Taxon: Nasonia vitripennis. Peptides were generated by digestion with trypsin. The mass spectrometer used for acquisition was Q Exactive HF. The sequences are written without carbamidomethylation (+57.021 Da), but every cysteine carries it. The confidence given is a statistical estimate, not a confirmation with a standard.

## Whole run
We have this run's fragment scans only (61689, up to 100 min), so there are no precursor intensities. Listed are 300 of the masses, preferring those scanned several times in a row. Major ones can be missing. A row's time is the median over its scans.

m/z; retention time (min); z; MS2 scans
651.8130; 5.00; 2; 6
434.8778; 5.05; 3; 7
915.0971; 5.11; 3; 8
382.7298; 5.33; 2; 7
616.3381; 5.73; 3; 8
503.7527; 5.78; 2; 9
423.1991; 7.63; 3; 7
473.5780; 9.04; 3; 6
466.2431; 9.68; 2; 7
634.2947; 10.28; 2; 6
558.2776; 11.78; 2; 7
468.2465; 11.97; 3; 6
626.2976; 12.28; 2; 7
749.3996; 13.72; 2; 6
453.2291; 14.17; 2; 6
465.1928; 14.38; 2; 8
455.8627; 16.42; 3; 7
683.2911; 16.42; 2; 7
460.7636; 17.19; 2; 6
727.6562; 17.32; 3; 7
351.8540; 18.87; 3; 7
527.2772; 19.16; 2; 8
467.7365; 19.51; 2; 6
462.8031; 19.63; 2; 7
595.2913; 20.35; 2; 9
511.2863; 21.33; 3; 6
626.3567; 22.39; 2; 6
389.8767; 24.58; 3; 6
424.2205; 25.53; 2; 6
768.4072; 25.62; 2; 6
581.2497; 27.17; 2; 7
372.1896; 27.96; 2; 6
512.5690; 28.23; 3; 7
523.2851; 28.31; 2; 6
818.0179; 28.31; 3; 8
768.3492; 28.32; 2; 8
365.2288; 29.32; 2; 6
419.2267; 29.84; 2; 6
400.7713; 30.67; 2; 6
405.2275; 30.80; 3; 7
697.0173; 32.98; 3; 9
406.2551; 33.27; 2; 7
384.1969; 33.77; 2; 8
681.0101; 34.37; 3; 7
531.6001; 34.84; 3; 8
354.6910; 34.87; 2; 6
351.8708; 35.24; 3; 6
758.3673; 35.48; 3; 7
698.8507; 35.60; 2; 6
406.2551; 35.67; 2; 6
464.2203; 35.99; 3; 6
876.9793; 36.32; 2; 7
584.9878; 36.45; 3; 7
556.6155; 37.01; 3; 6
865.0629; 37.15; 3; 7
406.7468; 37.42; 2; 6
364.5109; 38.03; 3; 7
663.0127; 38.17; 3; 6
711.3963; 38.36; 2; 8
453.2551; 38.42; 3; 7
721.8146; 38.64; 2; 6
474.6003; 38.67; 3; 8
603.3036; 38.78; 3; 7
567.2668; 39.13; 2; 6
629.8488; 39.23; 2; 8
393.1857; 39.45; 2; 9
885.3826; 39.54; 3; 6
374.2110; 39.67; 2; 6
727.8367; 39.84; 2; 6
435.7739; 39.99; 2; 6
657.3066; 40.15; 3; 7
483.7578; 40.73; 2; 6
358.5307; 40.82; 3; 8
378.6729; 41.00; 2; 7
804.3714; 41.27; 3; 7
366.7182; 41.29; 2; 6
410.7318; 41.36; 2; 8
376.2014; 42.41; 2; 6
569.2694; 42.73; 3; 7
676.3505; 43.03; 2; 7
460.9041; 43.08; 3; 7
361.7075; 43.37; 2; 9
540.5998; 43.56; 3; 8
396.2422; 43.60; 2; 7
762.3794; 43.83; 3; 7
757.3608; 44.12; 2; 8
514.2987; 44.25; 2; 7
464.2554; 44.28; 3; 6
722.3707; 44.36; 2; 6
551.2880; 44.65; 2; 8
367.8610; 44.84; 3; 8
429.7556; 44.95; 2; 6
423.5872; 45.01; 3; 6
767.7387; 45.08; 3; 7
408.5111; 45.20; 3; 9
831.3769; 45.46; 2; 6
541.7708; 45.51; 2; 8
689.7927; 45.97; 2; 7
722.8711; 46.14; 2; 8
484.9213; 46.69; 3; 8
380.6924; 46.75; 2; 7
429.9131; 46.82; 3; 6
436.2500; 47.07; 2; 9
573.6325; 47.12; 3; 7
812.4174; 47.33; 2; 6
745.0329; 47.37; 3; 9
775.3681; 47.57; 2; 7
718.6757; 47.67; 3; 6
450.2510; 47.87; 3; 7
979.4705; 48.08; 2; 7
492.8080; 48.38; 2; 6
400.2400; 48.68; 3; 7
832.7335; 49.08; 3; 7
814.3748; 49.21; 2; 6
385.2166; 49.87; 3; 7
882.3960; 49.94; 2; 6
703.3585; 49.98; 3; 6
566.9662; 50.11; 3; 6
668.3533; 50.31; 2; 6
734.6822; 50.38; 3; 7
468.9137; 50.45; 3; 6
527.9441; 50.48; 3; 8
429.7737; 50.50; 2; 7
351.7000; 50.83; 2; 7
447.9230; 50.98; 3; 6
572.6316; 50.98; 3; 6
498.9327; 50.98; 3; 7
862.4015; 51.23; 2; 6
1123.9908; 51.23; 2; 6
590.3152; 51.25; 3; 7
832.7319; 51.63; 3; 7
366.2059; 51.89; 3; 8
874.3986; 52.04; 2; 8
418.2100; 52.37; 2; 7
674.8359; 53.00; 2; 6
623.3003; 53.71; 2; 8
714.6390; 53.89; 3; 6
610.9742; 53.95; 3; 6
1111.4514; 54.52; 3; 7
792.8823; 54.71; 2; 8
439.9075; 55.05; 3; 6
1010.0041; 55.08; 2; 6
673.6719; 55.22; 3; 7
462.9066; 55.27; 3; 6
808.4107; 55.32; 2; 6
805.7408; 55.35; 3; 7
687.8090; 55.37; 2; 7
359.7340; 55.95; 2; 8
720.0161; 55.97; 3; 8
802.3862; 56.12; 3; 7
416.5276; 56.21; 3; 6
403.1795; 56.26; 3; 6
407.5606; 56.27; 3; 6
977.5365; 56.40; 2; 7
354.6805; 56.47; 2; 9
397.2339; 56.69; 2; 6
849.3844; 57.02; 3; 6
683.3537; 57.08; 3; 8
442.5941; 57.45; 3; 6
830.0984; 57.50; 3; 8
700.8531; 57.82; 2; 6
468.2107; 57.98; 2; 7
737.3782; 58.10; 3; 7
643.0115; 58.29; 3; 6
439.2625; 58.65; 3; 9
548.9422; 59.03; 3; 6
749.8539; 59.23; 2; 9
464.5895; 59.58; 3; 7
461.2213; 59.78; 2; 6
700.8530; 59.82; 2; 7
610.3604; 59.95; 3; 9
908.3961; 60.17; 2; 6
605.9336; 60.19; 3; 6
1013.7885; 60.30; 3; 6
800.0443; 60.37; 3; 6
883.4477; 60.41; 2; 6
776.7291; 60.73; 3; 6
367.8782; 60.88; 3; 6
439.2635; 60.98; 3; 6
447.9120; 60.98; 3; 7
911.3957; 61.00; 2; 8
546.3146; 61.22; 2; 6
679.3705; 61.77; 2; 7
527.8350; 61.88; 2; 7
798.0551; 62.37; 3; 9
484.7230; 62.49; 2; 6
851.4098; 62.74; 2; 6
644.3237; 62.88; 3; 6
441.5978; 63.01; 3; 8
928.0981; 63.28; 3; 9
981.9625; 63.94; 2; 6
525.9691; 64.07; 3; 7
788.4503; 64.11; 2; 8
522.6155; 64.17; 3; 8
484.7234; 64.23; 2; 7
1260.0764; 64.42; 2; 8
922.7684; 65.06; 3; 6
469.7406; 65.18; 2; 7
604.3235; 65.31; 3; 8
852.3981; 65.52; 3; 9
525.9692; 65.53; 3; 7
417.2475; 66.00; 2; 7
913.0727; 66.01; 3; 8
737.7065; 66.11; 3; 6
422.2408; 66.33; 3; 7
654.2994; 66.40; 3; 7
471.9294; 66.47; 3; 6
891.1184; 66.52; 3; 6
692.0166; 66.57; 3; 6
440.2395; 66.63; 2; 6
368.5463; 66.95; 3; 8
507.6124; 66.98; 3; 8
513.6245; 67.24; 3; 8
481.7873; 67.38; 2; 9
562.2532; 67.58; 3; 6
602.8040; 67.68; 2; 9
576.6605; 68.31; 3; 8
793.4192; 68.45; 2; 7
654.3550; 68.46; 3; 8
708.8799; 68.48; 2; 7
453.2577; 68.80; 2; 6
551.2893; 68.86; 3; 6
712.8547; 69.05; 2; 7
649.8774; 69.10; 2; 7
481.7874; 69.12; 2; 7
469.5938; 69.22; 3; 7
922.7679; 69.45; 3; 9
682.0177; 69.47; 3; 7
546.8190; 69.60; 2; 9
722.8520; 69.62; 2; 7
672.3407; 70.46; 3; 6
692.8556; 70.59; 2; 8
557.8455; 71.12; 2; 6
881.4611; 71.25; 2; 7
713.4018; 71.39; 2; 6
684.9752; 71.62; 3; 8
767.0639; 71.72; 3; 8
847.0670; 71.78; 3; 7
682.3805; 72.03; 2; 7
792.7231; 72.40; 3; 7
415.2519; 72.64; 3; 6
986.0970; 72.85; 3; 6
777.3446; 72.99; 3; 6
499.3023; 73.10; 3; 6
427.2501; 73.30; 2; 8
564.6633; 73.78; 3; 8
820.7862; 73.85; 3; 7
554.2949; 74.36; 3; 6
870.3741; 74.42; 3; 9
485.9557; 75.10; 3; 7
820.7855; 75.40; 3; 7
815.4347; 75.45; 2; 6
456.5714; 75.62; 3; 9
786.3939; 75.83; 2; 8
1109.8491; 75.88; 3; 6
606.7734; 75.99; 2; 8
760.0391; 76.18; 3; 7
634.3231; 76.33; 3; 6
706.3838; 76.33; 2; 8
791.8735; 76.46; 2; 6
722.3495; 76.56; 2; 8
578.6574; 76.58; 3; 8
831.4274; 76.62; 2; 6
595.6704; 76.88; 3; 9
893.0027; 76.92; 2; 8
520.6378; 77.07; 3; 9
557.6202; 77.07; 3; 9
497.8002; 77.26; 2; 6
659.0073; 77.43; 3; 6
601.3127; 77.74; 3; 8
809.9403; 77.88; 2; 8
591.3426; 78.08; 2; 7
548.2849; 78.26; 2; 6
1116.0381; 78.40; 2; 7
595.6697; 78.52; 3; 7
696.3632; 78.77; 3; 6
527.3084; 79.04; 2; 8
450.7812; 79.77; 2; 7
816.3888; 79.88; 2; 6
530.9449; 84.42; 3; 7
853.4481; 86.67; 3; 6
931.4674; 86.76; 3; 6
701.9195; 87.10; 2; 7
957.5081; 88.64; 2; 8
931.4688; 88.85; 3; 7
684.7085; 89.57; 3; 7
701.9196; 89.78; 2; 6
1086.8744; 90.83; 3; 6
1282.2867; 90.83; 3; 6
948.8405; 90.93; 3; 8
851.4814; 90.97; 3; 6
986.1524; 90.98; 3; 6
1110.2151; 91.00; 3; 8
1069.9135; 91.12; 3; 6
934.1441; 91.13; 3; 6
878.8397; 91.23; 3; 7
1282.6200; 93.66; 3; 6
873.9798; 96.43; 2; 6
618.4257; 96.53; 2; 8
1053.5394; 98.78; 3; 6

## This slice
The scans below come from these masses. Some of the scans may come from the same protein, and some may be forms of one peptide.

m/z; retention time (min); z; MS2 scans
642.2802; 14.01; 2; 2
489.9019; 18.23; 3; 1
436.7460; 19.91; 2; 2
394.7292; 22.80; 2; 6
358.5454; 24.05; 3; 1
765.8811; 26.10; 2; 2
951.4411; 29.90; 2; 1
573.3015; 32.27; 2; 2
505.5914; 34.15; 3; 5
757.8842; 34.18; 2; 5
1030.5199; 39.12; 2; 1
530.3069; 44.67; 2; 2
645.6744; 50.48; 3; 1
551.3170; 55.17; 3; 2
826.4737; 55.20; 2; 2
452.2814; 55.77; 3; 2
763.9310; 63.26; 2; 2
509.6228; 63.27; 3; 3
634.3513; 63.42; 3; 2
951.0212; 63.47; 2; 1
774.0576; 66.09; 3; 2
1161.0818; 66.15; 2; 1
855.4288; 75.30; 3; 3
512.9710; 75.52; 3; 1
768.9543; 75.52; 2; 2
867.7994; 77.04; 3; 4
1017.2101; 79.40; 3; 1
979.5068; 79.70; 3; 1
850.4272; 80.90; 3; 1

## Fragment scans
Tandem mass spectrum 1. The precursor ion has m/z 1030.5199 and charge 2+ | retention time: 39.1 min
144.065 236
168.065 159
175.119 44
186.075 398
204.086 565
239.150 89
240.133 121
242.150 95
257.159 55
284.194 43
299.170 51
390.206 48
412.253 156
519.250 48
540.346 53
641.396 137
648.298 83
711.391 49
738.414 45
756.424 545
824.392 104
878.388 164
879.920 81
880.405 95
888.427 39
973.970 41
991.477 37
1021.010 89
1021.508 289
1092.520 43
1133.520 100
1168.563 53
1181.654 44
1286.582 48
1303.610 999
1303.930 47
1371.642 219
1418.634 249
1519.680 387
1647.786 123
Ion assignments: 175.119 = y1 +R | 390.206 = y3 +QS | 519.250 = y4 +E | 648.298 = y5 +E | 878.388 = y7 +TE | 991.477 = y8 +L | 1092.520 = y9 +T | 1303.610 = y11 +PN | 1418.634 = y12 +D | 1519.680 = y13 +T | 1647.786 = y14 +K | 824.392 = y14^2+ | 888.427 = y15^2+ +Q | 284.194 = b3 +LGI | 412.253 = b4 +Q | 540.346 = b5 +K | 641.396 = b6 +T | 756.424 = b7 +D | 1181.654 = b11 | 1286.582 = y11-NH3 | 879.920 = y15-NH3^2+ | 738.414 = b7-H2O | 1021.010 = p-H2O^2+ | 1021.508 = p-NH3^2+ | 242.150 = int. IQ | 257.159 = int. QK | 299.170 = int. GIQ
Peptide: LGIQKTDPNTLTEEEQSR via the M+1 peak (prob. 99%)

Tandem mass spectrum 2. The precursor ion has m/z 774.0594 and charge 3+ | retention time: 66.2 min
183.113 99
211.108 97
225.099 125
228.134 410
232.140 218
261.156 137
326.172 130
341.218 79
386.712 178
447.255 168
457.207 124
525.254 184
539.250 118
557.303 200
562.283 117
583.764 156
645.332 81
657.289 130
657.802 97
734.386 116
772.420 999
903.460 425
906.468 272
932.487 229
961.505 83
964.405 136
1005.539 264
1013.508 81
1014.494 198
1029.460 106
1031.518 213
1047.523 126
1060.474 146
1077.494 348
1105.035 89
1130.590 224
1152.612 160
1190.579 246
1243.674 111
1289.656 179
Ion assignments: 261.156 = y2 +NK | 447.255 = y4 +SV | 562.283 = y5 +D | 772.420 = y7 +PL | 386.712 = y7^2+ | 903.460 = y8 +M | 1031.518 = y9 +Q | 1130.590 = y10 +V | 1243.674 = y11 +I | 932.487 = y17^2+ | 228.134 = b2 +LN | 457.207 = b4 +ND | 964.405 = b9 | 1077.494 = b10 +I | 539.250 = b10^2+ | 1190.579 = b11 +I | 1289.656 = b12 +V | 645.332 = b12^2+ | 1013.508 = y9-H2O | 1014.494 = y9-NH3 | 211.108 = b2-NH3 | 1060.474 = b10-NH3 | 326.172 = int. PLD | 341.218 = int. IVQ
Peptide: LNNDPDTHGIIVQMPLDSVNK (prob. 99%)

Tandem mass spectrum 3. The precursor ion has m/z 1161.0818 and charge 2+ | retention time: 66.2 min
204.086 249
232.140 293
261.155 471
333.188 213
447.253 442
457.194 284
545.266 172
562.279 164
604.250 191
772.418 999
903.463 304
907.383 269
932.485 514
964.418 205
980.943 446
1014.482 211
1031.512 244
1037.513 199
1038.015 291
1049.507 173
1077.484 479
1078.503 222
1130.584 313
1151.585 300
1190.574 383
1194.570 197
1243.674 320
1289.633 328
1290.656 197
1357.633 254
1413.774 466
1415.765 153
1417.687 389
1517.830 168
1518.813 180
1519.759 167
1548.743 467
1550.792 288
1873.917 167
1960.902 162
Ion assignments: 261.155 = y2 +NK | 447.253 = y4 +SV | 562.279 = y5 +D | 772.418 = y7 +PL | 903.463 = y8 +M | 1031.512 = y9 +Q | 1130.584 = y10 +V | 1243.674 = y11 +I | 1413.774 = y13 +GI | 932.485 = y17^2+ | 907.383 = b8 | 964.418 = b9 +G | 1077.484 = b10 +I | 1190.574 = b11 +I | 1289.633 = b12 +V | 1417.687 = b13 +Q | 1548.743 = b14 +M | 1873.917 = b17 +PLD | 545.266 = y5-NH3 | 1014.482 = y9-NH3 | 1038.015 = y19-H2O^2+ | 1151.585 = p-H2O^2+
Peptide: LNNDPDTHGIIVQMPLDSVNK via the M+1 peak (prob. 99%)

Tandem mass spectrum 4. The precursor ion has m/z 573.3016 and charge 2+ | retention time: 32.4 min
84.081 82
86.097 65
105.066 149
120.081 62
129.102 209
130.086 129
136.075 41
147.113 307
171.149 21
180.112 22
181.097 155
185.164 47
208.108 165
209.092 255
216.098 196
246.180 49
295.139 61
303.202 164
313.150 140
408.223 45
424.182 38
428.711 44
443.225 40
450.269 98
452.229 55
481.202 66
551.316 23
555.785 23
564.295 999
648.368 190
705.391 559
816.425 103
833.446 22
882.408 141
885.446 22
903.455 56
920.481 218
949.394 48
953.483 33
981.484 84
Ion assignments: 147.113 = y1 +K | 246.180 = y2 +V | 303.202 = y3 +G | 450.269 = y4 +F | 551.316 = y5 +T | 648.368 = y6 +P | 705.391 = y7 +G | 833.446 = y8 +Q | 920.481 = y9 +S | 313.150 = b3 +QPS | 129.102 = y1-H2O | 130.086 = y1-NH3 | 816.425 = y8-NH3 | 408.223 = y8-H2O^2+ | 903.455 = y9-NH3 | 452.229 = y9-NH3^2+ | 208.108 = b2-H2O | 209.092 = b2-NH3 | 295.139 = b3-H2O | 424.182 = b4-NH3 | 481.202 = b5-NH3 | 882.408 = b9-H2O | 981.484 = b10-H2O | 564.295 = p-H2O^2+ | 216.098 = int. SQ | 84.081 = imm. K-NH3 | 120.081 = imm. F
Peptide: QPSQGPTFGVK (prob. 99%)

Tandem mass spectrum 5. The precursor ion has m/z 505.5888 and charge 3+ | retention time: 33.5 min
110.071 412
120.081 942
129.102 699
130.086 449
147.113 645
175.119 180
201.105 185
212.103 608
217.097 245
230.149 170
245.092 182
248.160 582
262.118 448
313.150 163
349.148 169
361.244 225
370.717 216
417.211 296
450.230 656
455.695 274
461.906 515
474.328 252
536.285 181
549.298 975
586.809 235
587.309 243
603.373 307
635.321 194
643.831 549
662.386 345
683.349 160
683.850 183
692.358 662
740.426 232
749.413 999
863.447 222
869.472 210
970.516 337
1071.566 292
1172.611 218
Ion assignments: 147.113 = y1 +K | 248.160 = y2 +T | 361.244 = y3 +L | 474.328 = y4 +L | 603.373 = y5 +E | 740.426 = y6 +H | 370.717 = y6^2+ | 869.472 = y7 +E | 970.516 = y8 +T | 1071.566 = y9 +T | 536.285 = y9^2+ | 1172.611 = y10 +T | 586.809 = y10^2+ | 643.831 = y11^2+ +N | 692.358 = y12^2+ +P | 461.906 = y12^3+ | 129.102 = y1-H2O | 130.086 = y1-NH3 | 230.149 = y2-H2O | 635.321 = y11-NH3^2+ | 683.349 = y12-H2O^2+ | 683.850 = y12-NH3^2+ | 201.105 = a2 | 212.103 = int. PN | 313.150 = int. PNT | 110.071 = imm. H | 587.309 = y10^2+ isotope
Peptide: MPNTTTEHELLTK (prob. 99%)
Likely interfering peptide: FNSLVTSSR (2+), giving 175.119 = y1 | 262.118 = b2 | 349.148 = b3 | 450.230 = y4 | 549.298 = y5 | 662.386 = y6 | 749.413 = y7

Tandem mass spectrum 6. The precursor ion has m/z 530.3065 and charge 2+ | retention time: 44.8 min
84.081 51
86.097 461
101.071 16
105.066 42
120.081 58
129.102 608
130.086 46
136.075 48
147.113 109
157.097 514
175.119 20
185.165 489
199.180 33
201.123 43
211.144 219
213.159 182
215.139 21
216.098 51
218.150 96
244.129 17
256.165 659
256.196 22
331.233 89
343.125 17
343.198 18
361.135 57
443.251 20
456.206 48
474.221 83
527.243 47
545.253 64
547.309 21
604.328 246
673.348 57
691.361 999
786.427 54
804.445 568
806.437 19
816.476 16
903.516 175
Ion assignments: 147.113 = y1 +K | 218.150 = y2 +A | 331.233 = y3 +L | 547.309 = y5 +TD | 604.328 = y6 +G | 691.361 = y7 +S | 804.445 = y8 +L | 903.516 = y9 +V | 157.097 = b2 +GV | 256.165 = b3 +V | 130.086 = y1-NH3 | 201.123 = y2-NH3 | 673.348 = y7-H2O | 786.427 = y8-H2O | 443.251 = y9-H2O^2+ | 129.102 = a2 | 185.165 = int. VL-CO | 213.159 = int. VL | 361.135 = int. SGTD | 84.081 = imm. K-NH3 | 86.097 = imm. L/I
Peptide: GVVLSGTDLAK (prob. 99%)

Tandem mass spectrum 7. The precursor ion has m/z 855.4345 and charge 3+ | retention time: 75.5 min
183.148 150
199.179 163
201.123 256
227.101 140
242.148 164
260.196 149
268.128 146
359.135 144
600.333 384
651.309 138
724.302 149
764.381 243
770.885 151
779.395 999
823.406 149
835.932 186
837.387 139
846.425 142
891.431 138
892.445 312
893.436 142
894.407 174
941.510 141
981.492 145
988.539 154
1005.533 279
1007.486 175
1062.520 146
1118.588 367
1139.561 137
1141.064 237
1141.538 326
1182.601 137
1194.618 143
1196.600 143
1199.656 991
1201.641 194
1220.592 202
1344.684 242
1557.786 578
Ion assignments: 1199.656 = y10 | 600.333 = y10^2+ | 1557.786 = y13 +PCT | 779.395 = y13^2+ | 835.932 = y14^2+ +L | 981.492 = y17^2+ +SGF | 894.407 = b9 | 1007.486 = b10 +L | 770.885 = y13-NH3^2+ | 242.148 = int. AIG | 359.135 = int. PCT
Peptide: VAIGDM(ox)SGFLPCTPNGCIELIKR (prob. 60%)

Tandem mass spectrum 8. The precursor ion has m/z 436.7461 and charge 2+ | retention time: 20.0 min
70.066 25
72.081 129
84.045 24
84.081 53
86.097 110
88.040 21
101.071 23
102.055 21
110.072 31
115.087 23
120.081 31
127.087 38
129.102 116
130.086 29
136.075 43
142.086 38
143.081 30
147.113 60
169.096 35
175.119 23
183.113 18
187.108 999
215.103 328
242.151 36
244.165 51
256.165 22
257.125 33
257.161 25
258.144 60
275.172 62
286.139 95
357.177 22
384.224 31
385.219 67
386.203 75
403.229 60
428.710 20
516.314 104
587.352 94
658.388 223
Ion assignments: 147.113 = y1 +K | 275.172 = y2 +Q | 403.229 = y3 +Q | 516.314 = y4 +I | 587.352 = y5 +A | 658.388 = y6 +A | 215.103 = b2 +DV | 286.139 = b3 +A | 357.177 = b4 +A | 129.102 = y1-H2O | 130.086 = y1-NH3 | 257.161 = y2-H2O | 385.219 = y3-H2O | 386.203 = y3-NH3 | 88.040 = a1 | 187.108 = a2 | 258.144 = a3 | 115.087 = int. AA-CO | 143.081 = int. AA | 242.151 = int. IQ | 256.165 = int. AAI | 257.125 = int. QQ | 384.224 = int. AAIQ | 72.081 = imm. V | 84.045 = imm. Q-NH3 | 84.081 = imm. K-NH3 | 86.097 = imm. L/I | 101.071 = imm. Q
Peptide: DVAAIQQK (prob. 99%)

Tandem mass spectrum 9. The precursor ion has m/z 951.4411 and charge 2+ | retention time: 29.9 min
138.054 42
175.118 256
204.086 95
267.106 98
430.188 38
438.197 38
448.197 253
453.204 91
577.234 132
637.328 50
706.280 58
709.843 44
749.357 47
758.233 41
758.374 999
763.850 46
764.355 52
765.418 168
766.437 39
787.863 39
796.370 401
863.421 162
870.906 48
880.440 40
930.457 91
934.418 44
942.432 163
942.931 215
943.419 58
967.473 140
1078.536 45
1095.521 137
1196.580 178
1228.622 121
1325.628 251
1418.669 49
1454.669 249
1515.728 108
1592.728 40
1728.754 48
Ion assignments: 175.118 = y1 +R | 453.204 = y3 +YD | 637.328 = y5 +AL | 765.418 = y6 +K | 880.440 = y7 +D | 967.473 = y8 +S | 1095.521 = y9 +Q | 1196.580 = y10 +T | 1325.628 = y11 +E | 1454.669 = y12 +E | 796.370 = y13^2+ +H | 448.197 = b3 +YFH | 577.234 = b4 +E | 706.280 = b5 +E | 863.421 = y7-NH3 | 787.863 = y13-NH3^2+ | 430.188 = b3-H2O | 942.432 = p-H2O^2+ | 942.931 = p-NH3^2+ | 267.106 = int. HE
Peptide: YFHEETQSDKALYDR (prob. 99%)

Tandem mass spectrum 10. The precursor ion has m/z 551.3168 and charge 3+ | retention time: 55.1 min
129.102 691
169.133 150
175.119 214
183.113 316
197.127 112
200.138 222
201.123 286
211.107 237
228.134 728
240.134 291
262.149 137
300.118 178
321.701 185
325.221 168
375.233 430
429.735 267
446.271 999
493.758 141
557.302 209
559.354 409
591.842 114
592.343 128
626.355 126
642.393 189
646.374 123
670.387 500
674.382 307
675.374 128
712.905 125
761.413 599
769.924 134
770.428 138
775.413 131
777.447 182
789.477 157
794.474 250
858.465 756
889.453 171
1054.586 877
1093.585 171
Ion assignments: 175.119 = y1 +R | 262.149 = y2 +S | 375.233 = y3 +I | 446.271 = y4 +A | 559.354 = y5 +I | 674.382 = y6 +D | 761.413 = y7 +S | 858.465 = y8 +P | 429.735 = y8^2+ | 1054.586 = y10 +PV | 591.842 = y11^2+ +K | 712.905 = y13^2+ +LE | 769.924 = y14^2+ +N | 228.134 = b2 +LN | 794.474 = b7 | 1093.585 = b10 +PSD | 211.107 = b2-NH3 | 777.447 = b7-NH3 | 200.138 = a2 | 169.133 = int. PV-CO | 183.113 = int. IS-H2O | 197.127 = int. PV | 201.123 = int. IS | 300.118 = int. PSD | 325.221 = int. KPV | 592.343 = y11^2+ isotope | 770.428 = y14^2+ isotope
Peptide: LNLEKPVPSDIAISR (prob. 99%)

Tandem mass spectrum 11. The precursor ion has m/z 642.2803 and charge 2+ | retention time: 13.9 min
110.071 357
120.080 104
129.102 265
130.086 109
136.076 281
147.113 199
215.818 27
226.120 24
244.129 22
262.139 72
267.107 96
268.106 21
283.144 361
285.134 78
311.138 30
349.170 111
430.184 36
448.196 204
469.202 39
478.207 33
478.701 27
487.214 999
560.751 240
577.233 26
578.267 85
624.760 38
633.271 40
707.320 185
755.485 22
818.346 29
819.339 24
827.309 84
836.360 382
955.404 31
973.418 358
Compared with scan 9, this peptide measures about 618.32 Da lighter. Shared peaks include that scan's b3 and b4. Shifted by that mass, divided by the ion's charge: scan 9's y11 to 707.320 (y6 here), y12 to 836.360 (y7 here), y13^2+ to 487.214 (y8^2+ here).
Ion assignments: 147.113 = y1 +K | 262.139 = y2 +D | 349.170 = y3 +S | 707.320 = y6 +ETQ | 836.360 = y7 +E | 973.418 = y8 +H | 487.214 = y8^2+ | 560.751 = y9^2+ +F | 311.138 = b2 +YF | 448.196 = b3 +H | 577.233 = b4 +E | 129.102 = y1-H2O | 130.086 = y1-NH3 | 244.129 = y2-H2O | 818.346 = y7-H2O | 819.339 = y7-NH3 | 955.404 = y8-H2O | 478.207 = y8-H2O^2+ | 478.701 = y8-NH3^2+ | 430.184 = b3-H2O | 283.144 = a2 | 633.271 = p-H2O^2+ | 267.107 = int. HE | 285.134 = int. FH | 110.071 = imm. H | 120.080 = imm. F | 136.076 = imm. Y
Peptide: YFHEETQSDK (prob. 99%)

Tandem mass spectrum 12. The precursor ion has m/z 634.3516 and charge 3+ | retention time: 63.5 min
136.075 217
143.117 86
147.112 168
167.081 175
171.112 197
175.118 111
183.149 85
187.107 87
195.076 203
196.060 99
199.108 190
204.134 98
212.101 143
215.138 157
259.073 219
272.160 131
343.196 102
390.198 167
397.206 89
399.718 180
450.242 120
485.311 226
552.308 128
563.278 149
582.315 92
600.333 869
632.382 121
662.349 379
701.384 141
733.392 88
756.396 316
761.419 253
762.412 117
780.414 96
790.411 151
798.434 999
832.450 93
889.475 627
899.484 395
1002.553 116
Ion assignments: 147.112 = y1 +K | 204.134 = y2 +G | 390.198 = y4 +GE | 600.333 = y6 +PL | 701.384 = y7 +T | 798.434 = y8 +P | 399.718 = y8^2+ | 899.484 = y9 +T | 450.242 = y9^2+ | 563.278 = b5 | 662.349 = b6 +V | 761.419 = b7 +V | 832.450 = b8 +A | 889.475 = b9 +G | 1002.553 = b10 +I | 552.308 = b11^2+ +T | 187.107 = y2-NH3 | 582.315 = y6-H2O | 780.414 = y8-H2O | 143.117 = int. VA-CO | 171.112 = int. VA | 199.108 = int. TP | 215.138 = int. IT | 272.160 = int. GIT | 343.196 = int. AGIT | 397.206 = int. TPTP | 136.075 = imm. Y
Peptide: DGKYVVVAGITPTPLGEGK (prob. 99%)

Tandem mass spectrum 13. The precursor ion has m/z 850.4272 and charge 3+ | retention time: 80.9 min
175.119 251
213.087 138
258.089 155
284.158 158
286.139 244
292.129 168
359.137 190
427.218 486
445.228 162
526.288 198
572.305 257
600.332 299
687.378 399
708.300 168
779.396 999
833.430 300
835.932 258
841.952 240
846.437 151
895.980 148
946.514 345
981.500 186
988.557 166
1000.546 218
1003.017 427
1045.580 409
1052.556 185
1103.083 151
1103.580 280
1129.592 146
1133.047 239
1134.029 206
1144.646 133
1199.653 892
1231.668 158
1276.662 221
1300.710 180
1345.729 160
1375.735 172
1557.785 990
Ion assignments: 175.119 = y1 +R | 988.557 = y8 | 1199.653 = y10 +PN | 600.332 = y10^2+ | 1300.710 = y11 +T | 1557.785 = y13 +PC | 779.396 = y13^2+ | 835.932 = y14^2+ +L | 981.500 = y17^2+ +SGF | 1133.047 = y20^2+ +GDM | 286.139 = int. IGD | 292.129 = int. SGF | 359.137 = int. PCT
Peptide: VAIGDMSGFLPCTPNGCIELIKR via the M+1 peak (prob. 90%)

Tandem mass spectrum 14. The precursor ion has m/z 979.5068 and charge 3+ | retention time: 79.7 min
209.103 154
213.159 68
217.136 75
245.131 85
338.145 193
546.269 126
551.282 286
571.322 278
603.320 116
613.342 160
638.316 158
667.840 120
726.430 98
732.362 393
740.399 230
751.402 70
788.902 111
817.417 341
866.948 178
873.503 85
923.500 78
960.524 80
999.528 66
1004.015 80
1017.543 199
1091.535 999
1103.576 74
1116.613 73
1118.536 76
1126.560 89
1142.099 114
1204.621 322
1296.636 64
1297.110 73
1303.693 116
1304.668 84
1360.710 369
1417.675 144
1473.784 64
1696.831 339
Ion assignments: 551.282 = y5 | 638.316 = y6 +S | 751.402 = y7 +L | 1091.535 = y10 +PNE | 546.269 = y10^2+ | 1204.621 = y11 +L | 1303.693 = y12 +V | 1360.710 = y13 +G | 1473.784 = y14 +I | 209.103 = b2 +AH | 338.145 = b3 +E | 603.320 = b11^2+ | 667.840 = b12^2+ +E | 732.362 = b13^2+ +E | 788.902 = b14^2+ +I | 817.417 = b15^2+ +G | 866.948 = b16^2+ +V | 923.500 = b17^2+ +L | 213.159 = int. VL
Peptide: AHEPKPITM(ox)IAEEIGVLPNELSPYGSK (prob. 90%)

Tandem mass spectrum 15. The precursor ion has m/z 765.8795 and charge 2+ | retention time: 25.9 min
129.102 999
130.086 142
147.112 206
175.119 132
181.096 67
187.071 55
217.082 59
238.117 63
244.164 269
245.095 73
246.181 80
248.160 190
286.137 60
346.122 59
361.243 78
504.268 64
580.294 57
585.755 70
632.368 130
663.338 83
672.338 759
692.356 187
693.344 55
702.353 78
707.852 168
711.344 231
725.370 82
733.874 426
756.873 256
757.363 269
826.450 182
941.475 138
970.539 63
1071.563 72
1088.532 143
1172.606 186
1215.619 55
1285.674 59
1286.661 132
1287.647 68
Against scan 5, the neutral mass is about 16.00 Da heavier. Recurring here: that scan's y1, y2, y3, y9, y10 and y12^2+.
Ion assignments: 147.112 = y1 +K | 248.160 = y2 +T | 361.243 = y3 +L | 1071.563 = y9 | 1172.606 = y10 +T | 1286.661 = y11 +N | 692.356 = y12^2+ +P | 245.095 = b2 +M(ox)P | 585.755 = b10^2+ | 129.102 = y1-H2O | 130.086 = y1-NH3 | 181.096 = b2-CH4SO | 733.874 = p-CH4SO^2+ | 756.873 = p-H2O^2+ | 757.363 = p-NH3^2+
Peptide: M(ox)PNTTTEHELLTK (prob. 99%)

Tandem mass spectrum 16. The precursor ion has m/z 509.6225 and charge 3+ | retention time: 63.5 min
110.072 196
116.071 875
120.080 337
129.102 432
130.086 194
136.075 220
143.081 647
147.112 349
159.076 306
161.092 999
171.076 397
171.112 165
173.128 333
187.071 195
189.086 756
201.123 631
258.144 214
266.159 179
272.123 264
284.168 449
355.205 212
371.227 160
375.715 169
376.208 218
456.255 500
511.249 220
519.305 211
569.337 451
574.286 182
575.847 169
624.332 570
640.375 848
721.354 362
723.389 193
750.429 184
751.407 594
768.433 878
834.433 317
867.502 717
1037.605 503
Ion assignments: 147.112 = y1 +K | 284.168 = y2 +H | 355.205 = y3 +A | 456.255 = y4 +T | 569.337 = y5 +L | 640.375 = y6 +A | 768.433 = y7 +Q | 867.502 = y8 +V | 1037.605 = y10 +GL | 519.305 = y10^2+ | 575.847 = y11^2+ +L | 189.086 = b2 +ST | 129.102 = y1-H2O | 130.086 = y1-NH3 | 266.159 = y2-H2O | 750.429 = y7-H2O | 751.407 = y7-NH3 | 375.715 = y7-H2O^2+ | 376.208 = y7-NH3^2+ | 171.076 = b2-H2O | 272.123 = b3-H2O | 161.092 = a2 | 171.112 = int. LG | 173.128 = int. SL-CO | 201.123 = int. SL | 258.144 = int. SLG | 371.227 = int. SLGL | 110.072 = imm. H
Peptide: STTSLGLVQALTAHK (prob. 99%)

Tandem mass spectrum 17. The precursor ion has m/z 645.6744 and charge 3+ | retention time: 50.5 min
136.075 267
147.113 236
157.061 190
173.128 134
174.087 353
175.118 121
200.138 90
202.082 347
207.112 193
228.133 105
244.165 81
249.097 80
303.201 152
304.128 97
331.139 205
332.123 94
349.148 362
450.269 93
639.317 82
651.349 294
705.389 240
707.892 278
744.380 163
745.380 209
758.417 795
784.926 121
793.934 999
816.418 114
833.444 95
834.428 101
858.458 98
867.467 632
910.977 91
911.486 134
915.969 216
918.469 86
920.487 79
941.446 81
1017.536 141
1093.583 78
Against scan 4, this peptide measures about 789.41 Da heavier. The peaks in common include that scan's y1, y3, y4, y7, y8 and y9.
Ion assignments: 147.113 = y1 +K | 303.201 = y3 +GV | 450.269 = y4 +F | 705.389 = y7 +GPT | 833.444 = y8 +Q | 920.487 = y9 +S | 1017.536 = y10 +P | 651.349 = y12^2+ +RQ | 707.892 = y13^2+ +L | 758.417 = y14^2+ +T | 793.934 = y15^2+ +A | 867.467 = y16^2+ +F | 910.977 = y17^2+ +S | 202.082 = b2 +NS | 349.148 = b3 +F | 918.469 = b8 | 816.418 = y8-NH3 | 784.926 = y15-H2O^2+ | 858.458 = y16-H2O^2+ | 331.139 = b3-H2O | 332.123 = b3-NH3 | 174.087 = a2 | 911.486 = y17^2+ isotope
Peptide: NSFATLRQPSQGPTFGVK (prob. 99%)

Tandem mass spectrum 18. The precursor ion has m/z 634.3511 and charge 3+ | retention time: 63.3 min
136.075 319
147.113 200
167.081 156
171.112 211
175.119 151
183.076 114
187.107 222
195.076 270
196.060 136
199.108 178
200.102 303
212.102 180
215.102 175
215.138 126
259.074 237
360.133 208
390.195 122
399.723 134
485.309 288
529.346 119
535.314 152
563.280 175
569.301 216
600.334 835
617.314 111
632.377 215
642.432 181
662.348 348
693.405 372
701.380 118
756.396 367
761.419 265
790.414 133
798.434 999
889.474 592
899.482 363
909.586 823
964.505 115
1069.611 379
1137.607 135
Same precursor as scan 12 and at about the same time. Shared peaks include scan 12's b9, y1, y4, y6, y7, y8, y8^2+ and y9.
Ion assignments: 147.113 = y1 +K | 390.195 = y4 +GEG | 600.334 = y6 +PL | 701.380 = y7 +T | 798.434 = y8 +P | 399.723 = y8^2+ | 899.482 = y9 +T | 563.280 = b5 | 662.348 = b6 +V | 761.419 = b7 +V | 889.474 = b9 +AG | 187.107 = y2-NH3 | 171.112 = int. VA | 199.108 = int. TP | 215.138 = int. IT | 136.075 = imm. Y
Peptide: DGKYVVVAGITPTPLGEGK (prob. 99%)
Likely interfering peptide: AQCPAVIGLAIR (2+), giving 175.119 = y1 | 200.102 = b2 | 360.133 = b3 | 529.346 = y5 | 642.432 = y6 | 909.586 = y9 | 1069.611 = y10

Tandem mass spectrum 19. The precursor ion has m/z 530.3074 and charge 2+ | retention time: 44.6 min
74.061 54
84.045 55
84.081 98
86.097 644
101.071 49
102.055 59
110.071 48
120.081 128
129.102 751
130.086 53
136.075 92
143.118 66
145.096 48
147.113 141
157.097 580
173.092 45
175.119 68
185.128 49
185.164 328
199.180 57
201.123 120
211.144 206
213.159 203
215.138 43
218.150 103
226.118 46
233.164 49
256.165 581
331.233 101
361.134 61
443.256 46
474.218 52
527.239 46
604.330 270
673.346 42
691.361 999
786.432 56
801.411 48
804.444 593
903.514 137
The same precursor as scan 6 and at about the same time. Shared peaks include that scan's b3, y1, y2, y3, y6, y7, y8 and y9.
Ion assignments: 147.113 = y1 +K | 218.150 = y2 +A | 331.233 = y3 +L | 604.330 = y6 +GTD | 691.361 = y7 +S | 804.444 = y8 +L | 903.514 = y9 +V | 157.097 = b2 +GV | 256.165 = b3 +V | 130.086 = y1-NH3 | 201.123 = y2-NH3 | 673.346 = y7-H2O | 786.432 = y8-H2O | 443.256 = y9-H2O^2+ | 129.102 = a2 | 185.128 = int. LA | 185.164 = int. VL-CO | 213.159 = int. VL | 361.134 = int. SGTD | 74.061 = imm. T | 84.081 = imm. K-NH3 | 86.097 = imm. L/I
Peptide: GVVLSGTDLAK (prob. 99%)

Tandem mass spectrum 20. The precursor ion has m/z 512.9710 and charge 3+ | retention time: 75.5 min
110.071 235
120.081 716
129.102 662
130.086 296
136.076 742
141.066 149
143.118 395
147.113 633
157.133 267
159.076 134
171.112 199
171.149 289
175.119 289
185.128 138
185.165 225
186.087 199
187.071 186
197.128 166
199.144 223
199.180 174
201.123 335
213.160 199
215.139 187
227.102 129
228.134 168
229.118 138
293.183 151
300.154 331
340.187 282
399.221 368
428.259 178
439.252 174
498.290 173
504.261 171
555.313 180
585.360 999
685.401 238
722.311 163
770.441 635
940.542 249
Ion assignments: 147.113 = y1 +K | 585.360 = y5 | 293.183 = y5^2+ | 770.441 = y7 +GQ | 940.542 = y9 +GI | 187.071 = b2 +AD | 300.154 = b3 +I | 399.221 = b4 +V | 498.290 = b5 +V | 129.102 = y1-H2O | 130.086 = y1-NH3 | 159.076 = a2 | 228.134 = int. GIG | 340.187 = int. PEL | 439.252 = int. PELV
Peptide: ADIVVVGIGQPELVK (prob. 99%)

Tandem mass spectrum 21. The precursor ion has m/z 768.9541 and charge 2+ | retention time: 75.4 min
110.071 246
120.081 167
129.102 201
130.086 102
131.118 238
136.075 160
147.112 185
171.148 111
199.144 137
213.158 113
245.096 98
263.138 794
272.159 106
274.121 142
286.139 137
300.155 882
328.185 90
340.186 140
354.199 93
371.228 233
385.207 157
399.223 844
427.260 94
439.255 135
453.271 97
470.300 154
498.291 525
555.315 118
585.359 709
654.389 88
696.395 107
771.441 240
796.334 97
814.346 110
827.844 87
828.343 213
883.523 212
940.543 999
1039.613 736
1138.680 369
Same neutral mass as scan 20, in a different charge state and at about the same time. The peaks in common include that scan's b3, b4, b5, y1, y5 and y9.
Ion assignments: 147.112 = y1 +K | 585.359 = y5 | 883.523 = y8 +IGQ | 940.543 = y9 +G | 1039.613 = y10 +V | 1138.680 = y11 +V | 300.155 = b3 +ADI | 399.223 = b4 +V | 498.291 = b5 +V | 129.102 = y1-H2O | 130.086 = y1-NH3 | 470.300 = y4-H2O | 696.395 = y6-NH3 | 272.159 = a3 | 371.228 = a4 | 171.148 = int. VV-CO | 199.144 = int. VV | 213.158 = int. IV | 328.185 = int. DIV | 340.186 = int. PEL | 439.255 = int. PELV
Peptide: ADIVVVGIGQPELVK (prob. 99%)

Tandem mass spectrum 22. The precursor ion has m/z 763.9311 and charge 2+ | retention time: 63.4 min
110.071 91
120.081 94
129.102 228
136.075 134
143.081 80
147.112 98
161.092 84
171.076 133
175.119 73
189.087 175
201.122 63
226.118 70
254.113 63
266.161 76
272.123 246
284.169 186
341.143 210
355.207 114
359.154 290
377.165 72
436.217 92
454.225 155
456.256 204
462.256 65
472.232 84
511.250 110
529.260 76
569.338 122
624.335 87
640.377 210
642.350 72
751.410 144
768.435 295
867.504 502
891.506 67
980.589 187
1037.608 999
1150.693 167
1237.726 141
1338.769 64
Same neutral mass as scan 16, in a different charge state and at about the same time. The peaks in common include scan 16's y2, y3, y4, y5, y6, y7, y8 and y10.
Ion assignments: 147.112 = y1 +K | 284.169 = y2 +H | 355.207 = y3 +A | 456.256 = y4 +T | 569.338 = y5 +L | 640.377 = y6 +A | 768.435 = y7 +Q | 867.504 = y8 +V | 980.589 = y9 +L | 1037.608 = y10 +G | 1150.693 = y11 +L | 1237.726 = y12 +S | 1338.769 = y13 +T | 189.087 = b2 +ST | 377.165 = b4 +TS | 129.102 = y1-H2O | 266.161 = y2-H2O | 751.410 = y7-NH3 | 171.076 = b2-H2O | 272.123 = b3-H2O | 359.154 = b4-H2O | 529.260 = b6-H2O | 642.350 = b7-H2O | 161.092 = a2 | 201.122 = int. SL | 110.071 = imm. H
Peptide: STTSLGLVQALTAHK (prob. 99%)

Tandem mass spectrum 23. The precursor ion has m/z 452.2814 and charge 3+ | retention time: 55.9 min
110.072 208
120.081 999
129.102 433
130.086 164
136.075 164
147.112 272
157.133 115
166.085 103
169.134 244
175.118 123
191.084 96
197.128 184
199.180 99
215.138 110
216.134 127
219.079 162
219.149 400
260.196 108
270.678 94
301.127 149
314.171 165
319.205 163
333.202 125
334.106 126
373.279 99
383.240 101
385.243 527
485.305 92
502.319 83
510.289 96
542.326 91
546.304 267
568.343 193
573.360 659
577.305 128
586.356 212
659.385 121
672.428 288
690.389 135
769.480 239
Ion assignments: 147.112 = y1 +K | 260.196 = y2 +L | 373.279 = y3 +L | 502.319 = y4 +E | 573.360 = y5 +A | 672.428 = y6 +V | 769.480 = y7 +P | 385.243 = y7^2+ | 216.134 = b2 +SK | 485.305 = b5 +IVG | 586.356 = b6 +T | 129.102 = y1-H2O | 130.086 = y1-NH3 | 568.343 = b6-H2O | 333.202 = b7-H2O^2+ | 314.171 = int. AEL | 510.289 = int. PVAEL
Peptide: SKIVGTPVAELLK (prob. 99%)

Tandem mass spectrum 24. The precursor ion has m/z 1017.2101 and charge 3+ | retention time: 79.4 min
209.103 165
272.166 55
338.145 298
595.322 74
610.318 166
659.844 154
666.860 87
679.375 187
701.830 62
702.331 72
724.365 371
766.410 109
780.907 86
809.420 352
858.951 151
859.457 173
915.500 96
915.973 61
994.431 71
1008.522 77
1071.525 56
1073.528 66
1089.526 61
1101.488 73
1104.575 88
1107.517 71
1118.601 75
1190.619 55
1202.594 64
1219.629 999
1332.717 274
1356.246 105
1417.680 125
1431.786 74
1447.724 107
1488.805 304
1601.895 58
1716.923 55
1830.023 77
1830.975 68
Ion assignments: 679.375 = y6 | 766.410 = y7 +S | 1219.629 = y11 | 610.318 = y11^2+ | 1332.717 = y12 +L | 666.860 = y12^2+ | 1431.786 = y13 +V | 1488.805 = y14 +G | 1601.895 = y15 +I | 1356.246 = y25^2+ | 209.103 = b2 +AH | 338.145 = b3 +E | 1118.601 = b10 | 595.322 = b11^2+ +A | 659.844 = b12^2+ +E | 1447.724 = b13 +E | 724.365 = b13^2+ | 780.907 = b14^2+ +I | 809.420 = b15^2+ +G | 858.951 = b16^2+ +V | 915.500 = b17^2+ +L | 1104.575 = y10-H2O | 1202.594 = y11-NH3 | 859.457 = b16^2+ isotope
Peptide: AHEPKPITMIAEEIGVLPNELSPYGSKK via the M+1 peak (prob. 90%)

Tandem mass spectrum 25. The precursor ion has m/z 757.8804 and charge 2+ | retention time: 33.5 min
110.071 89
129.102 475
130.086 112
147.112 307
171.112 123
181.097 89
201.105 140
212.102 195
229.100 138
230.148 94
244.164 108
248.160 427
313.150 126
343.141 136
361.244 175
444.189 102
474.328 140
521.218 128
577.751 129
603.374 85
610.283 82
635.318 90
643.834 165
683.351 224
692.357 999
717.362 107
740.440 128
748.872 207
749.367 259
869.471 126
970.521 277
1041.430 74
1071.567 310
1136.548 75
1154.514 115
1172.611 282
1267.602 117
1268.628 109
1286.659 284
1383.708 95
Same neutral mass as scan 5, at another charge and at about the same time. Shared peaks include that scan's y4, y5, y7, y8, y9, y10, y11^2+ and y12^2+.
Ion assignments: 147.112 = y1 +K | 248.160 = y2 +T | 361.244 = y3 +L | 474.328 = y4 +L | 603.374 = y5 +E | 869.471 = y7 +EH | 970.521 = y8 +T | 1071.567 = y9 +T | 1172.611 = y10 +T | 1286.659 = y11 +N | 643.834 = y11^2+ | 1383.708 = y12 +P | 692.357 = y12^2+ | 229.100 = b2 +MP | 343.141 = b3 +N | 444.189 = b4 +T | 1041.430 = b9 | 521.218 = b9^2+ | 1154.514 = b10 +L | 1267.602 = b11 +L | 129.102 = y1-H2O | 130.086 = y1-NH3 | 230.148 = y2-H2O | 635.318 = y11-NH3^2+ | 683.351 = y12-H2O^2+ | 201.105 = a2 | 748.872 = p-H2O^2+ | 749.367 = p-NH3^2+ | 212.102 = int. PN | 313.150 = int. PNT | 110.071 = imm. H
Peptide: MPNTTTEHELLTK (prob. 99%)

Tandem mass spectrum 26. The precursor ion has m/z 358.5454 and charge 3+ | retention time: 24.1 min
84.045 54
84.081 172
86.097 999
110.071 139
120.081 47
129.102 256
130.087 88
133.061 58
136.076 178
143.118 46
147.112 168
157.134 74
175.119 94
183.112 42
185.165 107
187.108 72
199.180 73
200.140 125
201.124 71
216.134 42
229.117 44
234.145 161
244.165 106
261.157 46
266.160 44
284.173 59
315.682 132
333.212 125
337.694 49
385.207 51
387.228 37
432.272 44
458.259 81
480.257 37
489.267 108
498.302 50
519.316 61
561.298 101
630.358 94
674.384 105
Ion assignments: 147.112 = y1 +K | 234.145 = y2 +S | 333.212 = y3 +V | 519.316 = y5 +SV | 458.259 = b4 | 129.102 = y1-H2O | 130.087 = y1-NH3 | 216.134 = y2-H2O | 84.081 = imm. K-NH3 | 86.097 = imm. L/I
Peptide: TKDLPSVVSK (prob. 99%)

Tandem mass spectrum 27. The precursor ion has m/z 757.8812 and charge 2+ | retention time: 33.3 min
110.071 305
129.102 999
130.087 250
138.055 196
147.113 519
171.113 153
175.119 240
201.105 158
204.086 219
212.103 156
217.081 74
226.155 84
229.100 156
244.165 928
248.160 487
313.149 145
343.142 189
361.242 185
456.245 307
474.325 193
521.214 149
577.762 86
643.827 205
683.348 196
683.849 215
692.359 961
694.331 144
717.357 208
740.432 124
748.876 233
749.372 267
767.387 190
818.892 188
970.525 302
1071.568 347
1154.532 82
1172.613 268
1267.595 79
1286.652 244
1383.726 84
The same precursor as scan 25 and at about the same time. Recurring here: scan 25's y4, y8, y9, y10, y11, y11^2+, y12 and y12^2+.
Ion assignments: 147.113 = y1 +K | 248.160 = y2 +T | 361.242 = y3 +L | 474.325 = y4 +L | 740.432 = y6 +HE | 970.525 = y8 +TE | 1071.568 = y9 +T | 1172.613 = y10 +T | 1286.652 = y11 +N | 643.827 = y11^2+ | 1383.726 = y12 +P | 692.359 = y12^2+ | 229.100 = b2 +MP | 343.142 = b3 +N | 521.214 = b9^2+ | 1154.532 = b10 +L | 577.762 = b10^2+ | 1267.595 = b11 +L | 129.102 = y1-H2O | 130.087 = y1-NH3 | 683.348 = y12-H2O^2+ | 683.849 = y12-NH3^2+ | 201.105 = a2 | 748.876 = p-H2O^2+ | 749.372 = p-NH3^2+ | 212.103 = int. PN | 313.149 = int. PNT | 110.071 = imm. H
Peptide: MPNTTTEHELLTK (prob. 99%)

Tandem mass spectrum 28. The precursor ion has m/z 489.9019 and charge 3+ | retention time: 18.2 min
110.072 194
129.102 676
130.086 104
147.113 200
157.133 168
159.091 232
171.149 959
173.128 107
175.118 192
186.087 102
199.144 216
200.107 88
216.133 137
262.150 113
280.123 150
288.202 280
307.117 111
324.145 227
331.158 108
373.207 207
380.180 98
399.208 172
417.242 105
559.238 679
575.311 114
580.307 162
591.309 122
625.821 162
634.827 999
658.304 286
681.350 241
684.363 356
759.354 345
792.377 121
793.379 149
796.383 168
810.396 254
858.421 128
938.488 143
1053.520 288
Ion assignments: 175.118 = y1 +R | 262.150 = y2 +S | 399.208 = y3 +H | 200.107 = y3^2+ | 559.238 = y4 +C | 280.123 = y4^2+ | 658.304 = y5 +V | 759.354 = y6 +T | 380.180 = y6^2+ | 858.421 = y7 +V | 324.145 = b2 +WH | 792.377 = b7-H2O | 373.207 = int. ATVT | 110.072 = imm. H | 159.091 = imm. W
Peptide: WHNATVTVCHSR (prob. 99%)

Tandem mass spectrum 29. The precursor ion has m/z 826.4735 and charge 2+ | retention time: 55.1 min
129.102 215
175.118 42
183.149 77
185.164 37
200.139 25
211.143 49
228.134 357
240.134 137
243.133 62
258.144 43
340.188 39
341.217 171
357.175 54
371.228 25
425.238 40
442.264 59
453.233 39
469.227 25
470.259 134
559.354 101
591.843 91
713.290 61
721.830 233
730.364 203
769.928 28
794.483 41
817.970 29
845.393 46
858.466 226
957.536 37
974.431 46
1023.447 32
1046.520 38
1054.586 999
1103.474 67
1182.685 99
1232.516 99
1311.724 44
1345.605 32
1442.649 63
Same neutral mass as scan 10, at another charge and at about the same time. The peaks in common include scan 10's b2, y1, y5, y8, y10, y11^2+ and y14^2+.
Ion assignments: 175.118 = y1 +R | 559.354 = y5 | 858.466 = y8 +PSD | 957.536 = y9 +V | 1054.586 = y10 +P | 1182.685 = y11 +K | 591.843 = y11^2+ | 1311.724 = y12 +E | 769.928 = y14^2+ +NL | 228.134 = b2 +LN | 341.217 = b3 +L | 470.259 = b4 +E | 453.233 = b4-NH3 | 200.139 = a2 | 442.264 = a4 | 240.134 = int. EK-H2O | 243.133 = int. LE | 258.144 = int. EK | 357.175 = int. NLE | 371.228 = int. LEK
Peptide: LNLEKPVPSDIAISR (prob. 99%)

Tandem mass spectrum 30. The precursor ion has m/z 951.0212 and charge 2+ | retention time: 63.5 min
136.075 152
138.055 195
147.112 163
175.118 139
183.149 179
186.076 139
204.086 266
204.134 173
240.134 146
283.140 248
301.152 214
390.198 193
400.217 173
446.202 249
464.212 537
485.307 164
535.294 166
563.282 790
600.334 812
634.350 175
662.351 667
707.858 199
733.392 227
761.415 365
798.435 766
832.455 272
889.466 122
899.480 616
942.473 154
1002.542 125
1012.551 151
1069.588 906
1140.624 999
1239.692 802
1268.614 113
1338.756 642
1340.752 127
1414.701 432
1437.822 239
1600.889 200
The same neutral mass as scan 18, in a different charge state and at about the same time. The peaks in common include that scan's b6, b7, b9, y1, y4, y6, y8 and y9.
Ion assignments: 147.112 = y1 +K | 204.134 = y2 +G | 390.198 = y4 +GE | 600.334 = y6 +PL | 798.435 = y8 +PT | 899.480 = y9 +T | 1012.551 = y10 +I | 1069.588 = y11 +G | 535.294 = y11^2+ | 1140.624 = y12 +A | 1239.692 = y13 +V | 1338.756 = y14 +V | 1437.822 = y15 +V | 1600.889 = y16 +Y | 301.152 = b3 +DGK | 464.212 = b4 +Y | 563.282 = b5 +V | 662.351 = b6 +V | 761.415 = b7 +V | 832.455 = b8 +A | 889.466 = b9 +G | 283.140 = b3-H2O | 446.202 = b4-H2O | 634.350 = a6 | 136.075 = imm. Y
Peptide: DGKYVVVAGITPTPLGEGK (prob. 99%)

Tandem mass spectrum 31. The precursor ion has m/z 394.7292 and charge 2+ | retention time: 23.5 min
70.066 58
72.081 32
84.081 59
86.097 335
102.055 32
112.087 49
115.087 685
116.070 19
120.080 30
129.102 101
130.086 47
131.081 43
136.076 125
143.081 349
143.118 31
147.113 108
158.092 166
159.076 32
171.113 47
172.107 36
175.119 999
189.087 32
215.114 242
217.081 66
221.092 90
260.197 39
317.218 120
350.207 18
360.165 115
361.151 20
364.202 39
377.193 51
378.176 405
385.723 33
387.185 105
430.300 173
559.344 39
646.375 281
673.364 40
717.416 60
Ion assignments: 147.113 = y1 +K | 260.197 = y2 +I | 317.218 = y3 +G | 430.300 = y4 +I | 559.344 = y5 +E | 646.375 = y6 +S | 717.416 = y7 +A | 143.081 = b2 +AA | 129.102 = y1-H2O | 130.086 = y1-NH3 | 350.207 = y7-H2O^2+ | 115.087 = a2 | 385.723 = p-H2O^2+ | 131.081 = int. AS-CO | 143.118 = int. IG-CO | 159.076 = int. AS | 171.113 = int. IG | 189.087 = int. SE-CO | 217.081 = int. SE | 387.185 = int. SEIG | 84.081 = imm. K-NH3 | 86.097 = imm. L/I | 102.055 = imm. E
Peptide: AASEIGIK (prob. 99%)

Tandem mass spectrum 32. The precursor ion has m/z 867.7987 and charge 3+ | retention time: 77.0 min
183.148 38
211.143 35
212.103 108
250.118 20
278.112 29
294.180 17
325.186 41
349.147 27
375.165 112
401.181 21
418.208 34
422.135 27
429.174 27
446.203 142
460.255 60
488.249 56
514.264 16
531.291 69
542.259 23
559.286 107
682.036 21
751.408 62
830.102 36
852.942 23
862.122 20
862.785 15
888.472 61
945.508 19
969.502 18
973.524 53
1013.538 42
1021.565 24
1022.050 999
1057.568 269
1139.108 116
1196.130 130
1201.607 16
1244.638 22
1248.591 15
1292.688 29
Ion assignments: 751.408 = y6 | 888.472 = y16^2+ | 973.524 = y18^2+ +GL | 1022.050 = y19^2+ +P | 1057.568 = y20^2+ +A | 1139.108 = y21^2+ +Y | 1196.130 = y22^2+ +N | 1244.638 = y23^2+ +P | 830.102 = y23^3+ | 211.143 = b2 +LP | 325.186 = b3 +N | 488.249 = b4 +Y | 559.286 = b5 +A | 969.502 = b19^2+ | 1248.591 = y11-NH3 | 1013.538 = y19-NH3^2+ | 542.259 = b5-NH3 | 183.148 = a2 | 460.255 = a4 | 531.291 = a5 | 862.122 = p-NH3^3+ | 212.103 = int. PN | 250.118 = int. NY-CO | 278.112 = int. NY | 349.147 = int. NYA | 375.165 = int. PNY | 446.203 = int. PNYA
Peptide: LPNYAPGLAIVQVGGREDSNVYIR (prob. 90%)

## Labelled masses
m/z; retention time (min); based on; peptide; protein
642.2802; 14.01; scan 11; YFHEETQSDK; C-1-tetrahydrofolate synthase, cytoplasmic (A0A7M7QCK2)
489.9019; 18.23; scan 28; WHNATVTVCHSR; C-1-tetrahydrofolate synthase, cytoplasmic (A0A7M7QCK2)
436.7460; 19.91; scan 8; DVAAIQQK; C-1-tetrahydrofolate synthase, cytoplasmic (A0A7M7QCK2)
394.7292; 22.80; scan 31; AASEIGIK; C-1-tetrahydrofolate synthase, cytoplasmic (A0A7M7QCK2)
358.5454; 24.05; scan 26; TKDLPSVVSK; C-1-tetrahydrofolate synthase, cytoplasmic (A0A7M7QCK2)
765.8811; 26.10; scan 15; M(ox)PNTTTEHELLTK; C-1-tetrahydrofolate synthase, cytoplasmic (A0A7M7QCK2)
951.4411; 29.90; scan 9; YFHEETQSDKALYDR; C-1-tetrahydrofolate synthase, cytoplasmic (A0A7M7QCK2)
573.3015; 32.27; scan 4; QPSQGPTFGVK; C-1-tetrahydrofolate synthase, cytoplasmic (A0A7M7QCK2)
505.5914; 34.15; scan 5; MPNTTTEHELLTK; C-1-tetrahydrofolate synthase, cytoplasmic (A0A7M7QCK2)
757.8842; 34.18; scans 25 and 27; MPNTTTEHELLTK; C-1-tetrahydrofolate synthase, cytoplasmic (A0A7M7QCK2)
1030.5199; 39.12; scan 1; LGIQKTDPNTLTEEEQSR via the M+1 peak; C-1-tetrahydrofolate synthase, cytoplasmic (A0A7M7QCK2)
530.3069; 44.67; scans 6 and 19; GVVLSGTDLAK; C-1-tetrahydrofolate synthase, cytoplasmic (A0A7M7QCK2)
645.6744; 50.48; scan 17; NSFATLRQPSQGPTFGVK; C-1-tetrahydrofolate synthase, cytoplasmic (A0A7M7QCK2)
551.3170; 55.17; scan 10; LNLEKPVPSDIAISR; C-1-tetrahydrofolate synthase, cytoplasmic (A0A7M7QCK2)
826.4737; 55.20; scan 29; LNLEKPVPSDIAISR; C-1-tetrahydrofolate synthase, cytoplasmic (A0A7M7QCK2)
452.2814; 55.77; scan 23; SKIVGTPVAELLK; C-1-tetrahydrofolate synthase, cytoplasmic (A0A7M7QCK2)
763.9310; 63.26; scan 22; STTSLGLVQALTAHK; C-1-tetrahydrofolate synthase, cytoplasmic (A0A7M7QCK2)
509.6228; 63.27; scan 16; STTSLGLVQALTAHK; C-1-tetrahydrofolate synthase, cytoplasmic (A0A7M7QCK2)
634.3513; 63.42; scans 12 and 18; DGKYVVVAGITPTPLGEGK; C-1-tetrahydrofolate synthase, cytoplasmic (A0A7M7QCK2)
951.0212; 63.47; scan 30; DGKYVVVAGITPTPLGEGK; C-1-tetrahydrofolate synthase, cytoplasmic (A0A7M7QCK2)
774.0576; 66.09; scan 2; LNNDPDTHGIIVQMPLDSVNK; C-1-tetrahydrofolate synthase, cytoplasmic (A0A7M7QCK2)
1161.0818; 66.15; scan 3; LNNDPDTHGIIVQMPLDSVNK via the M+1 peak; C-1-tetrahydrofolate synthase, cytoplasmic (A0A7M7QCK2)
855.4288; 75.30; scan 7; VAIGDM(ox)SGFLPCTPNGCIELIKR (uncertain); C-1-tetrahydrofolate synthase, cytoplasmic (A0A7M7QCK2), if the peptide is right
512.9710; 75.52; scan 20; ADIVVVGIGQPELVK; C-1-tetrahydrofolate synthase, cytoplasmic (A0A7M7QCK2)
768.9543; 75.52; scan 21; ADIVVVGIGQPELVK; C-1-tetrahydrofolate synthase, cytoplasmic (A0A7M7QCK2)
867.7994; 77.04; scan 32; LPNYAPGLAIVQVGGREDSNVYIR; C-1-tetrahydrofolate synthase, cytoplasmic (A0A7M7QCK2)
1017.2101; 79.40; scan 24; AHEPKPITMIAEEIGVLPNELSPYGSKK via the M+1 peak; C-1-tetrahydrofolate synthase, cytoplasmic (A0A7M7QCK2)
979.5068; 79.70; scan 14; AHEPKPITM(ox)IAEEIGVLPNELSPYGSK; C-1-tetrahydrofolate synthase, cytoplasmic (A0A7M7QCK2)
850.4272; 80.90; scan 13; VAIGDMSGFLPCTPNGCIELIKR via the M+1 peak; C-1-tetrahydrofolate synthase, cytoplasmic (A0A7M7QCK2)

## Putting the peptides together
- Scans 1, 2, 3, 4, 5, 6, 8, 9, 10, 11, 12, 13, 14, 15, 16, 17, 18, 19, 20, 21, 22, 23, 24, 25, 26, 27, 28, 29, 30, 31 and 32: 21 peptides of C-1-tetrahydrofolate synthase, cytoplasmic (A0A7M7QCK2). These scans cover residues 21-31, 40-71, 76-83, 89-101, 105-125, 152-174, 190-239, 326-368, 384-417, 420-437, 480-494 and 516-533 of its 951 residues. Scan 7 may belong here too.